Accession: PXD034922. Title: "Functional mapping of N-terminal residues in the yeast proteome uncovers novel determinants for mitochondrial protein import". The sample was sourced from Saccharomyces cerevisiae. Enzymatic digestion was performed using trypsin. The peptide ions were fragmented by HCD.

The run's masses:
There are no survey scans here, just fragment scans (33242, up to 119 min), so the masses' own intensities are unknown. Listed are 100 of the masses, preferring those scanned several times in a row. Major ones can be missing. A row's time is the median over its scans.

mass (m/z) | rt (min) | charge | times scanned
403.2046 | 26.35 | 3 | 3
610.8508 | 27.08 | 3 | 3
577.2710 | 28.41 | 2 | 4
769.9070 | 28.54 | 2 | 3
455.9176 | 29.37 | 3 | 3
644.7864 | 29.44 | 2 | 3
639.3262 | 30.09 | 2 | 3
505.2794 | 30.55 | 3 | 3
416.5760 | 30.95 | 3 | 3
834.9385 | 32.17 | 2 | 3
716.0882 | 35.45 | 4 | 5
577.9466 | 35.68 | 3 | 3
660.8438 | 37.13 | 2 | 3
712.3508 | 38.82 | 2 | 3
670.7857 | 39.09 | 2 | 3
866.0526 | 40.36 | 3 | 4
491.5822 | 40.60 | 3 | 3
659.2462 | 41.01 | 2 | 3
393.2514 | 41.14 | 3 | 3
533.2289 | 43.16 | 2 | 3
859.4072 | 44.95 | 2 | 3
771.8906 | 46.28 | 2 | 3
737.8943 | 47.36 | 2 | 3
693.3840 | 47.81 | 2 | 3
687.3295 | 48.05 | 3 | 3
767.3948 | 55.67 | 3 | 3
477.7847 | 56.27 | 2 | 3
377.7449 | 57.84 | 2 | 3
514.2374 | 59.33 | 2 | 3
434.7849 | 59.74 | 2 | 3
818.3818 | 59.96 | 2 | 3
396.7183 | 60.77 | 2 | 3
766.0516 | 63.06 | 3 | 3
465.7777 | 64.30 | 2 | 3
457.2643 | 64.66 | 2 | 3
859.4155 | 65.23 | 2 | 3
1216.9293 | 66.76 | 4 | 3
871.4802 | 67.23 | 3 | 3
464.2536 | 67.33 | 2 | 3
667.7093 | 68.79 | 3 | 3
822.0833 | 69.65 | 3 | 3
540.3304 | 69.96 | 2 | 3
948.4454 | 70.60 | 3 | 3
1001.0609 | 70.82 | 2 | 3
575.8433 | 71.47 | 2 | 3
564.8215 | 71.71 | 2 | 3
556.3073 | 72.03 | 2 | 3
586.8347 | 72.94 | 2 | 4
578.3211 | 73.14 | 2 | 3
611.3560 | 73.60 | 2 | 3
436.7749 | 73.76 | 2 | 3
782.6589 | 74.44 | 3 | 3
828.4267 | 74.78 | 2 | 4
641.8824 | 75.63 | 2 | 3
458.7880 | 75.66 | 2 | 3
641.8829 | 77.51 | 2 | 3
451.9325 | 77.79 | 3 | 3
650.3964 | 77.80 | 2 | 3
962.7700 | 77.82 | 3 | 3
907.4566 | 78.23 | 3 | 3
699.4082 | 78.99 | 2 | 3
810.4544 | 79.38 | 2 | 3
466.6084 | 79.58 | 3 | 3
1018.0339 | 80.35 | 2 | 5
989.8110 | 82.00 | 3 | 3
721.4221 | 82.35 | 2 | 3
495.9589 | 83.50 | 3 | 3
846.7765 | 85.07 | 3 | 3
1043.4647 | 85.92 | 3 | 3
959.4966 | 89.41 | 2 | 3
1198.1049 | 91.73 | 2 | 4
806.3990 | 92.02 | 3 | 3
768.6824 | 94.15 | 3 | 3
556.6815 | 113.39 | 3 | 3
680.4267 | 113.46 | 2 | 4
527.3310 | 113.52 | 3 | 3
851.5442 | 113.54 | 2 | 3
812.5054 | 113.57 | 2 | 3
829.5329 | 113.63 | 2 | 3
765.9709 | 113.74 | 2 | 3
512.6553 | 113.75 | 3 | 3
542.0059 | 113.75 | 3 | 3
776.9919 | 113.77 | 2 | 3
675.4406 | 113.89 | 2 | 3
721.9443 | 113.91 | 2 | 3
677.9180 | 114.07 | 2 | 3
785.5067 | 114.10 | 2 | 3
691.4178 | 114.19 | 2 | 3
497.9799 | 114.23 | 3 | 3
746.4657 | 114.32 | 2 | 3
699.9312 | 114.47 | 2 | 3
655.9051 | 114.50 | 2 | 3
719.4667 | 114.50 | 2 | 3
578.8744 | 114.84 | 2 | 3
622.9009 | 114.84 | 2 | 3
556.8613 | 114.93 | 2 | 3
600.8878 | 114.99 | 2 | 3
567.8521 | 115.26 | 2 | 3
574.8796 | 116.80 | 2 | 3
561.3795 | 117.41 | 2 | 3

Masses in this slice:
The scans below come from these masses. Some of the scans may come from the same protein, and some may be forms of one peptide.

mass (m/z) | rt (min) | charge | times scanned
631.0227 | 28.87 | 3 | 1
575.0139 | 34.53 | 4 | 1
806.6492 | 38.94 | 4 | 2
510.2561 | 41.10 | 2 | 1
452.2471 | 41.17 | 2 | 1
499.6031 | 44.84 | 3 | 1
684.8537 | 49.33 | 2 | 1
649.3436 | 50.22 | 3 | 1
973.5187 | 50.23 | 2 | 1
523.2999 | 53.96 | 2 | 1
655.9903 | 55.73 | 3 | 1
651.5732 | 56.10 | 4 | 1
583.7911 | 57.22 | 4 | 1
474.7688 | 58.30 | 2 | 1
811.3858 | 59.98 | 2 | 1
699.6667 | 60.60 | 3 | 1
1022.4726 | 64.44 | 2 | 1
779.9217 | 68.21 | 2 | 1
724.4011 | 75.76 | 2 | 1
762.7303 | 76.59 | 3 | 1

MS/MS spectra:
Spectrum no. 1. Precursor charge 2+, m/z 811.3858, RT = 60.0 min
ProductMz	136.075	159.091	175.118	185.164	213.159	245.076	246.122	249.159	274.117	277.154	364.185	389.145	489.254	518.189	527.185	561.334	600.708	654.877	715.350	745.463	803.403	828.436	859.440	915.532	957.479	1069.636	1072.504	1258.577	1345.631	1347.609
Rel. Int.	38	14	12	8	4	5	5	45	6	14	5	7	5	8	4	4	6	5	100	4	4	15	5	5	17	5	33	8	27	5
Peaks accounted for: 715.35: y5 | 249.16: a2 | 136.08: imm(Y) | 1072.50: y8 | 1345.63: y10 | 957.48: y7 | 828.44: y6 | 277.15: b2 | 159.09: imm(W) | 175.12: y1 | 518.19: internal SWDE | 1258.58: y9 | 389.15: internal SWD | 274.12: internal SW | 489.25: y3 | 246.12: internal SW-CO | 245.08: internal DE | 364.19: b3
Candidate sequences:
1) LYSWDEIPEWQR (very high, 99%)
From: ADIPOR-like receptor IZH2 (IZH2, Q12442)

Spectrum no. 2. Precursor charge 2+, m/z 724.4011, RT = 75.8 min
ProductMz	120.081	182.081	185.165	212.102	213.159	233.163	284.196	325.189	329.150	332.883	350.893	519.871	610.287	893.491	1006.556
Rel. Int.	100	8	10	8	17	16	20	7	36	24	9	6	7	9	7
Peaks accounted for: 120.08: imm(F) | 329.15: y2 | 284.20: b3 | 213.16: b2 | 185.17: a2 | 893.49: b9 | 182.08: y1 | 212.10: internal NP | 1006.56: b10 | 325.19: internal PNI
Candidate sequences:
1) VLAIGNNPNILFY (very high, 99%)
From: Styryl dye vacuolar localization protein 3 (SVL3, Q03088)

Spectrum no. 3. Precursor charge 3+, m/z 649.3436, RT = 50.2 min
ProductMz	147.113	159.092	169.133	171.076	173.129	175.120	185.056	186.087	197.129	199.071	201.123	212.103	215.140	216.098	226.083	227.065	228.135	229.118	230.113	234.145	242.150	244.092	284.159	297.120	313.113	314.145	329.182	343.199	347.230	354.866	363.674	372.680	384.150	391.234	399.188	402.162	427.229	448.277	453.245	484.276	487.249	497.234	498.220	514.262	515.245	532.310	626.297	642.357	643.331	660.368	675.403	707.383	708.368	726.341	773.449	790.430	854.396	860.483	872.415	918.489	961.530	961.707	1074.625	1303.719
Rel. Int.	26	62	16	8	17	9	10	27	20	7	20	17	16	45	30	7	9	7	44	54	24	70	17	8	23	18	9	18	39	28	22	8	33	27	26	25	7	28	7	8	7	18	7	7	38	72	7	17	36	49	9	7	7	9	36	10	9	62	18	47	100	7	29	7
Peaks accounted for: 961.53: y9 | 532.31: y5 | 244.09: b2 | 860.48: y8 | 234.15: y2 | 660.37: y6 | 216.10: a2 | 230.11: internal QT | 347.23: y3 | 515.25: b5 | 773.45: y7 | 384.15: b4-H2O | 226.08: b2-H2O | 1074.63: y10 | 186.09: internal QG | 147.11: y1 | 402.16: b4 | 242.15: internal LQ | 313.11: b3-H2O | 197.13: internal IT-H2O | 201.12: internal SL | 314.15: internal QGQ | 497.23: b5-H2O | 343.20: internal LQT | 872.42: b8 | 173.13: internal SL-CO | 212.10: internal QT-H2O | 642.36: y6-H2O | 215.14: internal IT | 726.34: b7-H2O | 854.40: b8-H2O | 329.18: internal SLQ | 707.38: y13-H2O²⁺ | 427.23: internal LQGQ | 227.07: b2-NH3 | 498.22: b5-NH3 | 487.25: a5 | 1303.72: y12
Candidate sequences:
1) NESALQTQITSLQGQISK (very high, 99%)
From: Styryl dye vacuolar localization protein 3 (SVL3, Q03088)

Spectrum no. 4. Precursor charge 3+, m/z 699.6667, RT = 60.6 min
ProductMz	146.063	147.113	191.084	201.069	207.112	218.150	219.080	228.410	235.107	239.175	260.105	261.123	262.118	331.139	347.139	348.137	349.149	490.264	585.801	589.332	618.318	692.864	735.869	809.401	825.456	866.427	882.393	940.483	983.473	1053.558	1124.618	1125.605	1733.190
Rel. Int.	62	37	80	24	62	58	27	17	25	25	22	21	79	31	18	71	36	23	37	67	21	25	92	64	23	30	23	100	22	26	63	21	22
Peaks accounted for: 940.48: y9 | 735.87: y14²⁺ | 191.08: a2 | 262.12: internal FN | 348.14: b3-H2O | 589.33: y6 | 809.40: y15²⁺ | 1124.62: y11 | 207.11: internal SF-CO | 218.15: y2 | 147.11: y1 | 349.15: internal SFN | 331.14: internal SFN-H2O | 866.43: y16²⁺ | 219.08: b2 | 1053.56: y10 | 235.11: internal SF | 201.07: b2-H2O | 825.46: y8 | 490.26: y5 | 983.47: y18²⁺ | 260.11: internal MQ | 618.32: y12-NH3²⁺ | 347.14: internal SMQ
Candidate sequences:
1) MSFNFSMQAIDHVVNSAAK (very high, 99%)
From: Pyruvate dehydrogenase E1 component subunit beta, mitochondrial (PDB1, P32473)

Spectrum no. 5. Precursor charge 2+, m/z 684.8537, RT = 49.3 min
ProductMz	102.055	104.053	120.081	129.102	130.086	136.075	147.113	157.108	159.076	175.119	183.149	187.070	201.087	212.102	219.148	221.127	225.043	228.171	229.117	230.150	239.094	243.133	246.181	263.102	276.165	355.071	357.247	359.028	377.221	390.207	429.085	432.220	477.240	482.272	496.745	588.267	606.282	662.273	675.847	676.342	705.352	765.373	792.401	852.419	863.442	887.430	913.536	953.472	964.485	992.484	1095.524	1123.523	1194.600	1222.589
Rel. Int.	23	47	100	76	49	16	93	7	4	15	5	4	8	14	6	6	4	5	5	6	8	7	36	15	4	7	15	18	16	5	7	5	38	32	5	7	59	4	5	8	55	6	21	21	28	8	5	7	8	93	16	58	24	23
Peaks accounted for: 120.08: imm(F) | 147.11: y1 | 992.48: b8 | 129.10: y1-H2O | 1123.52: b9 | 130.09: y1-NH3 | 104.05: imm(M) | 246.18: y2 | 482.27: b4 | 863.44: b7 | 1194.60: a10 | 1222.59: b10 | 102.06: imm(E) | 792.40: b6 | 377.22: y3 | 136.08: imm(Y) | 1095.52: a9 | 676.34: precursor-NH3²⁺ | 201.09: internal AE | 964.49: a8 | 887.43: y7 | 228.17: y2-H2O | 675.85: precursor-H2O²⁺ | 496.75: b8²⁺ | 229.12: internal LD | 432.22: b7²⁺
Candidate sequences:
1) RPLDYFAEMVK (very high, 99%)
From: rRNA-processing protein EBP2 (EBP2, P36049)
Likely also present: TKEYLEFDATFVESNTR, charge 3, m/z 684.00; its peaks: 175.12: y1 | 230.15: b2 | 276.17: y2 | 390.21: y3 | 477.24: y4 | 606.28: y5 | 705.35: y6 | 852.42: y7 | 953.47: y8

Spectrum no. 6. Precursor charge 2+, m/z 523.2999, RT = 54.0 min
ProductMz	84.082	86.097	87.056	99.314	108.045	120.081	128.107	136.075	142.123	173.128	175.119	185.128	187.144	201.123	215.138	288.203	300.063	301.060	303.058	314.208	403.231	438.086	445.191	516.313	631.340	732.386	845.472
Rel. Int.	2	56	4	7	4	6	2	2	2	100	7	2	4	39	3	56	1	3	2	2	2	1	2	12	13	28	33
Peaks accounted for: 173.13: a2 | 86.10: imm(L/I) | 288.20: y2 | 201.12: b2 | 845.47: y7 | 732.39: y6 | 631.34: y5 | 516.31: y4 | 175.12: y1 | 187.14: internal LT-CO | 215.14: internal LT | 403.23: y3 | 314.21: b3 | 445.19: internal TDLD
Candidate sequences:
1) SILTDLDIR (very high, 99%)
From: Styryl dye vacuolar localization protein 3 (SVL3, Q03088)

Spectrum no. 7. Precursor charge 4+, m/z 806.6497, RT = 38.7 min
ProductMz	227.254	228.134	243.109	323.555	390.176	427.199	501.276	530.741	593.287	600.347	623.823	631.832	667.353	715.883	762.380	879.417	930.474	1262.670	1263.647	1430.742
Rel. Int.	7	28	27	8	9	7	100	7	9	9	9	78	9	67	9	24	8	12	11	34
Peaks accounted for: 501.28: y4 | 631.83: y11²⁺ | 715.88: y13²⁺ | 1430.74: y13 | 228.13: b2 | 243.11: internal NQ | 879.42: b8 | 1262.67: y11 | 593.29: b5 | 600.35: y5 | 667.35: y12²⁺ | 390.18: internal FNQ
Candidate sequences:
1) LNMPHATNPNNTFNQVPAPSLNNHVPTQR (high, 90%)
From: Styryl dye vacuolar localization protein 3 (SVL3, Q03088)

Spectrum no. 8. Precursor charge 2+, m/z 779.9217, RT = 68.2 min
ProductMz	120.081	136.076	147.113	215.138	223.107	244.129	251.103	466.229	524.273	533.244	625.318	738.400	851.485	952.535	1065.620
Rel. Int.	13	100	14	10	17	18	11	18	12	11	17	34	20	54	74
Peaks accounted for: 136.08: imm(Y) | 1065.62: y9 | 952.54: y8 | 738.40: y6 | 851.49: y7 | 244.13: internal SGV | 223.11: a2 | 625.32: y5 | 147.11: y1 | 120.08: imm(F) | 524.27: y4 | 251.10: b2 | 215.14: internal IT
Candidate sequences:
1) YSSGVITLLTTFEK (very high, 99%)
From: Styryl dye vacuolar localization protein 3 (SVL3, Q03088)

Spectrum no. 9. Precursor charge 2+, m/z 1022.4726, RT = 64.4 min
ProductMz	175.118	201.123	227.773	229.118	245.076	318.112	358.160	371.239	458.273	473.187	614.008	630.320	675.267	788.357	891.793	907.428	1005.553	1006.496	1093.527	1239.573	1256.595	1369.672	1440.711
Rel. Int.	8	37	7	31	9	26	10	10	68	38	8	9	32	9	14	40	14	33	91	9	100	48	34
Peaks accounted for: 1256.60: y11 | 1093.53: y10 | 458.27: y4 | 1369.67: y12 | 907.43: y8 | 473.19: b4 | 201.12: a2 | 1440.71: y13 | 1006.50: y9 | 675.27: b6 | 229.12: b2 | 318.11: internal DMA | 371.24: y3 | 358.16: b3 | 245.08: internal ED | 1239.57: y11-NH3 | 630.32: y6 | 788.36: b7 | 175.12: y1
Candidate sequences:
1) DIEDMALYSVNYGDSPVR (very high, 99%)
From: Styryl dye vacuolar localization protein 3 (SVL3, Q03088)

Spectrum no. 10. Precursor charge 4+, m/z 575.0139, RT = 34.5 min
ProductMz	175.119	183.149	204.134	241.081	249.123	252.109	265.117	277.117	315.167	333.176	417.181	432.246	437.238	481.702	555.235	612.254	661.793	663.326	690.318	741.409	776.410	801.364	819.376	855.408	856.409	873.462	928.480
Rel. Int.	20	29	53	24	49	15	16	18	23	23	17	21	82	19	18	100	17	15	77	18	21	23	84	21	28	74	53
Peaks accounted for: 612.25: b10²⁺ | 819.38: y7 | 204.13: y2 | 249.12: internal EF-CO | 801.36: y7-H2O | 315.17: y3-H2O | 333.18: y3 | 432.25: y4 | 481.70: b8²⁺ | 555.24: b9²⁺ | 277.12: internal EF | 417.18: b7²⁺ | 661.79: b11²⁺ | 252.11: b2
Candidate sequences:
1) HNEIDHSEFNVGVEEEVEGK (very high, 99%)
From: rRNA-processing protein EBP2 (EBP2, P36049)

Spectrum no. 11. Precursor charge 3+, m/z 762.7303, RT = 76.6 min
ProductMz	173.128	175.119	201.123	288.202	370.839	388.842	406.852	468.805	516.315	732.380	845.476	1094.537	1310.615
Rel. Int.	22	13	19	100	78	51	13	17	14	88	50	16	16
Against scan 6, the neutral mass is about 1240.58 Da heavier. Recurring here: scan 6's y1, y2, y4, y6 and y7.
Peaks accounted for: 288.20: y2 | 732.38: y6 | 845.48: y7 | 173.13: a2 | 201.12: b2 | 1094.54: b10 | 1310.62: b12-H2O | 516.32: y4 | 175.12: y1
Candidate sequences:
1) LSMESPHVNVFSILTDLDIR (high, 90%)
From: Styryl dye vacuolar localization protein 3 (SVL3, Q03088)

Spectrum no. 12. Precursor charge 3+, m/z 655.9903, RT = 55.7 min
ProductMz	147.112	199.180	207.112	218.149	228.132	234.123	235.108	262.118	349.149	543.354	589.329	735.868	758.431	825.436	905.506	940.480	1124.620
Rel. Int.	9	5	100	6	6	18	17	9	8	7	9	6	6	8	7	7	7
Relative to scan 4, the neutral mass is about 131.03 Da lighter. Recurring here: scan 4's y1, y2, y6, y9 and y14²⁺.
Peaks accounted for: 207.11: a2 | 234.12: internal FN-CO | 235.11: b2 | 589.33: y6 | 262.12: internal FN | 147.11: y1 | 349.15: b3 | 940.48: y9 | 218.15: y2 | 735.87: y14²⁺
Candidate sequences:
1) SFNFSMQAIDHVVNSAAK (high, 90%)
From: Pyruvate dehydrogenase E1 component subunit beta, mitochondrial (PDB1, P32473)

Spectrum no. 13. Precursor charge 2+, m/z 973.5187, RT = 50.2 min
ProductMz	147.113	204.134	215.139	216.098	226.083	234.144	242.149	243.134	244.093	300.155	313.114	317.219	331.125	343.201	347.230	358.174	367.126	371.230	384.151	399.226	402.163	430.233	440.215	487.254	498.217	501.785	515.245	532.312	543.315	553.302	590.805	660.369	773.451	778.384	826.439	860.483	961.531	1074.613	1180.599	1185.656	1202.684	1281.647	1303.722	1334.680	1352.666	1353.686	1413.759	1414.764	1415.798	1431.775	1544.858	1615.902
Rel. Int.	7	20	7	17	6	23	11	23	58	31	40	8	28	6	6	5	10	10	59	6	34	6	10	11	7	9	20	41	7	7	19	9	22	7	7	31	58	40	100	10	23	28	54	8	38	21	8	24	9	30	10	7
The same neutral mass as scan 3, in a different charge state and at about the same time. Recurring here: scan 3's y3, y5, y6, y7, y8, y9, y10 and y12.
Peaks accounted for: 384.15: b4-H2O | 244.09: b2 | 961.53: y9 | 1303.72: y12 | 532.31: y5 | 313.11: b3-H2O | 1074.61: y10 | 402.16: b4 | 860.48: y8 | 1431.78: y13 | 331.13: b3 | 1414.76: y13-NH3 | 1202.68: y11 | 234.14: y2 | 773.45: y7 | 515.25: b5 | 216.10: a2 | 487.25: a5 | 242.15: internal LQ | 1185.66: y11-NH3 | 1544.86: y14 | 660.37: y6 | 1413.76: y13-H2O | 147.11: y1 | 215.14: internal IT | 498.22: b5-NH3 | 1615.90: y15 | 347.23: y3 | 430.23: internal QITS | 226.08: b2-H2O | 358.17: internal QTQ
Candidate sequences:
1) NESALQTQITSLQGQISK (high, 90%)
From: Styryl dye vacuolar localization protein 3 (SVL3, Q03088)

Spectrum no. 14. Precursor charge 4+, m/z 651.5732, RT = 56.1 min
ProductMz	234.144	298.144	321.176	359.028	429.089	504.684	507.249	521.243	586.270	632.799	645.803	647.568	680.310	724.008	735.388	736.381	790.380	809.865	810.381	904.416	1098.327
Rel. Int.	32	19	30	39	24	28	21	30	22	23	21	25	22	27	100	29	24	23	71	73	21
Peaks accounted for: 735.39: y7 | 904.42: b7 | 234.14: y2 | 521.24: b8²⁺ | 321.18: y3 | 724.01: b18³⁺ | 790.38: b6 | 809.87: b13²⁺ | 680.31: b11-NH3²⁺ | 586.27: b9-NH3²⁺
Candidate sequences:
1) DRFELENHFTSIEHLTEALSSK (high, 90%)
From: Styryl dye vacuolar localization protein 3 (SVL3, Q03088)

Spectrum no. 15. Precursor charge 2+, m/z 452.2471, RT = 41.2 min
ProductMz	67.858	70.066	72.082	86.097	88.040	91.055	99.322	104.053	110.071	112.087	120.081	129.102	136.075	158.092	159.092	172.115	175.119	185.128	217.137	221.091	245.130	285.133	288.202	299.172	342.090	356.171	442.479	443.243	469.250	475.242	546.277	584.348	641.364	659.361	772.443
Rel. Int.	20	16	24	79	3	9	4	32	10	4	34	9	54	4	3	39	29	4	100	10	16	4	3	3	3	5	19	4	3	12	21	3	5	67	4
Peaks accounted for: 217.14: a2 | 86.10: imm(L/I) | 659.36: y5 | 104.05: imm(M) | 175.12: y1 | 546.28: y4 | 245.13: b2 | 475.24: y3 | 772.44: y6 | 112.09: imm(R-NH3) | 185.13: internal LA | 443.24: precursor-H2O²⁺ | 158.09: y1-NH3 | 299.17: internal LAN | 159.09: imm(W)
Candidate sequences:
1) MILANWR (very high, 99%)
From: Acetyl-CoA carboxylase (ACC1, Q00955)

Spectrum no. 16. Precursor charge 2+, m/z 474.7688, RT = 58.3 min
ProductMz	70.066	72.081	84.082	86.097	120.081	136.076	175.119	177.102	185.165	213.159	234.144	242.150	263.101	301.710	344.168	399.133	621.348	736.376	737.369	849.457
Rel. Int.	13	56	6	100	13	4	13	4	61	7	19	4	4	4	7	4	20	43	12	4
Peaks accounted for: 86.10: imm(L/I) | 185.17: a2 | 72.08: imm(V) | 736.38: y5 | 621.35: y4 | 175.12: y1 | 120.08: imm(F) | 213.16: b2 | 344.17: y2-NH3 | 849.46: y6 | 263.10: internal DF
Candidate sequences:
1) VIDFLWR (very high, 98%)
From: Maintenance of telomere capping protein 5 (MTC5, Q03897)

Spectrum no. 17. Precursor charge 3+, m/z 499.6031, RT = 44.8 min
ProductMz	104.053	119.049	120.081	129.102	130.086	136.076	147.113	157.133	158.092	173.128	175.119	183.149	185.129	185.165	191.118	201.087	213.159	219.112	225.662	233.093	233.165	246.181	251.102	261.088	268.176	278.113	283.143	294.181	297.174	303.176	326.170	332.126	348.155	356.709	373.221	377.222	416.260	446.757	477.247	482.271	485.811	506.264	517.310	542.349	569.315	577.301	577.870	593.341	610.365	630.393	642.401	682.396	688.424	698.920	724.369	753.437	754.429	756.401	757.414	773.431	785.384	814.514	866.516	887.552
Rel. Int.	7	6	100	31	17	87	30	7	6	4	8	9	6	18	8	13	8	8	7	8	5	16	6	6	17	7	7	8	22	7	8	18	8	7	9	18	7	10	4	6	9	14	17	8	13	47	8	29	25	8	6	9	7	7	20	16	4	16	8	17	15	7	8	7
Relative to scan 5, this peptide measures about 128.09 Da heavier. Recurring here: scan 5's y1, y2 and y3. Moved by the same mass: scan 5's b4 to 610.37 (b5 here).
Peaks accounted for: 120.08: imm(F) | 136.08: imm(Y) | 577.30: y5 | 129.10: y1-H2O | 147.11: y1 | 593.34: b5-NH3 | 610.37: b5 | 297.17: b5-NH3²⁺ | 724.37: y6 | 377.22: y3 | 332.13: internal AEM | 130.09: y1-NH3 | 773.43: b6 | 268.18: b2-NH3 | 756.40: b6-NH3 | 246.18: y2 | 506.26: y4 | 201.09: internal AE | 326.17: internal PLD | 219.11: internal FA | 191.12: internal FA-CO | 348.16: internal FAE | 233.09: internal EM-CO | 104.05: imm(M) | 482.27: internal RPLD | 261.09: internal EM
Candidate sequences:
1) KRPLDYFAEMVK (very high, 99%)
From: rRNA-processing protein EBP2 (EBP2, P36049)

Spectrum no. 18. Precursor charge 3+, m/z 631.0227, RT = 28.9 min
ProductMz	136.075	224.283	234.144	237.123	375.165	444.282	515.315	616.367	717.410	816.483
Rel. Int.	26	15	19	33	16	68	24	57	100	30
Peaks accounted for: 717.41: y7 | 444.28: y4 | 616.37: y6 | 237.12: a2 | 816.48: y8 | 136.08: imm(Y) | 515.32: y5 | 234.14: y2 | 375.17: b3-H2O
Candidate sequences:
1) YTQLKPTATAVTTAPISK (high, 90%)
From: DNA repair and recombination protein RDH54 (RDH54, P38086)

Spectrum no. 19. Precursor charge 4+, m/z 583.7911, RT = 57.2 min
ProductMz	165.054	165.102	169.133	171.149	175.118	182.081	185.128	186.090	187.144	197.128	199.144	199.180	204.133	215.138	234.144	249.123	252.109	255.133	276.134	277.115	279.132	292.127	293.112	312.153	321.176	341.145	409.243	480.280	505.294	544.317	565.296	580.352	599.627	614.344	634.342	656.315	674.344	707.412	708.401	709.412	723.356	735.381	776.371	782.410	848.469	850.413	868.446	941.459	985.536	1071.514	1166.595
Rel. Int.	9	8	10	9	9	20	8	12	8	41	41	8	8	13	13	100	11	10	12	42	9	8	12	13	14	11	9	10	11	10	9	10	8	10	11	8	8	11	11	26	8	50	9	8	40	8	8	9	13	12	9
Against scan 14, this peptide measures about 271.13 Da lighter. Recurring here: scan 14's y2, y3 and y7.
Peaks accounted for: 249.12: a2 | 735.38: y7 | 277.12: b2 | 848.47: y8 | 321.18: y3 | 234.14: y2 | 985.54: y9 | 505.29: y5 | 634.34: y6 | 614.34: y11²⁺
Candidate sequences:
1) FELENHFTSIEHLTEALSSK (high, 90%)
From: Styryl dye vacuolar localization protein 3 (SVL3, Q03088)

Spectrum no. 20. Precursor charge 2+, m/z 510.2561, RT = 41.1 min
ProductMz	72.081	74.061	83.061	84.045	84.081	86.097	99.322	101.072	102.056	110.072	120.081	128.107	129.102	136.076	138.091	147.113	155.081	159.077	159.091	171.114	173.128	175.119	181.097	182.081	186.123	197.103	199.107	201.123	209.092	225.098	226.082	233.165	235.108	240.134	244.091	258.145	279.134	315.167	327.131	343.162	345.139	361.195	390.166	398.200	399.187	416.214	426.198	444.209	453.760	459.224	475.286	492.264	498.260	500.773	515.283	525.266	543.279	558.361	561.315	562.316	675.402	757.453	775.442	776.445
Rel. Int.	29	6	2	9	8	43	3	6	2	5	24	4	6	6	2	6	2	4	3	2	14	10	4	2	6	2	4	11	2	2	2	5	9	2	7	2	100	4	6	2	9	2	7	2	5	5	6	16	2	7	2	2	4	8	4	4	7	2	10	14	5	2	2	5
Peaks accounted for: 279.13: y2 | 72.08: imm(V) | 444.21: b5 | 173.13: a2 | 201.12: b2 | 345.14: internal TGAD | 543.28: b6 | 459.22: y4-H2O | 244.09: internal GAD | 426.20: b5-H2O | 74.06: imm(T) | 136.08: imm(Y) | 416.21: a5 | 515.28: a6 | 159.08: internal TG | 181.10: internal PT-H2O | 199.11: internal PT | 525.27: b6-H2O | 240.13: b3-H2O | 171.11: internal PT-CO | 182.08: y1 | 343.16: internal GADV | 258.15: b3
Candidate sequences:
1) VTGADVPTPY (very high, 99%)
From: Pyruvate dehydrogenase E1 component subunit beta, mitochondrial (PDB1, P32473)

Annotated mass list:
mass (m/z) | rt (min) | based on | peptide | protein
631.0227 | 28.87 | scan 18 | YTQLKPTATAVTTAPISK | RDH54
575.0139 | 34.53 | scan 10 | HNEIDHSEFNVGVEEEVEGK | EBP2
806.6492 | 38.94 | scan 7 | LNMPHATNPNNTFNQVPAPSLNNHVPTQR | SVL3
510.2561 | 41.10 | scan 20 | VTGADVPTPY | PDB1
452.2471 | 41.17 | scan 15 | MILANWR | ACC1
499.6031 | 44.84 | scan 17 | KRPLDYFAEMVK | EBP2
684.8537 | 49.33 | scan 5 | RPLDYFAEMVK | EBP2
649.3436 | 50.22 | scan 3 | NESALQTQITSLQGQISK | SVL3
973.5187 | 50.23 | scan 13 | NESALQTQITSLQGQISK | SVL3
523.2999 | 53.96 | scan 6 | SILTDLDIR | SVL3
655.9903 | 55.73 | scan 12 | SFNFSMQAIDHVVNSAAK | PDB1
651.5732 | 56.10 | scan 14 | DRFELENHFTSIEHLTEALSSK | SVL3
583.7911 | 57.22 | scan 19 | FELENHFTSIEHLTEALSSK | SVL3
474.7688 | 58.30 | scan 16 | VIDFLWR | MTC5
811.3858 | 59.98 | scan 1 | LYSWDEIPEWQR | IZH2
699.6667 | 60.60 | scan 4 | MSFNFSMQAIDHVVNSAAK | PDB1
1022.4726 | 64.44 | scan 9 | DIEDMALYSVNYGDSPVR | SVL3
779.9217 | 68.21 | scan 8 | YSSGVITLLTTFEK | SVL3
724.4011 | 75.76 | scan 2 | VLAIGNNPNILFY | SVL3
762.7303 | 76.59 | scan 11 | LSMESPHVNVFSILTDLDIR | SVL3

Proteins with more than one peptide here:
- Scans 2, 3, 6, 7, 8, 9, 11, 13, 14 and 19: 9 peptides of Styryl dye vacuolar localization protein 3 (SVL3, Q03088). These scans cover residues 8-20, 53-74, 126-145, 176-189, 368-385, 457-474 and 683-711 of its 825 residues.
- Scans 4, 12 and 20: 3 peptides of Pyruvate dehydrogenase E1 component subunit beta, mitochondrial (PDB1, P32473). These scans cover residues 117-135 and 331-340 of its 366 residues.
- Scans 5, 10 and 17: 3 peptides of rRNA-processing protein EBP2 (EBP2, P36049). These scans cover residues 269-280 and 346-365 of its 427 residues.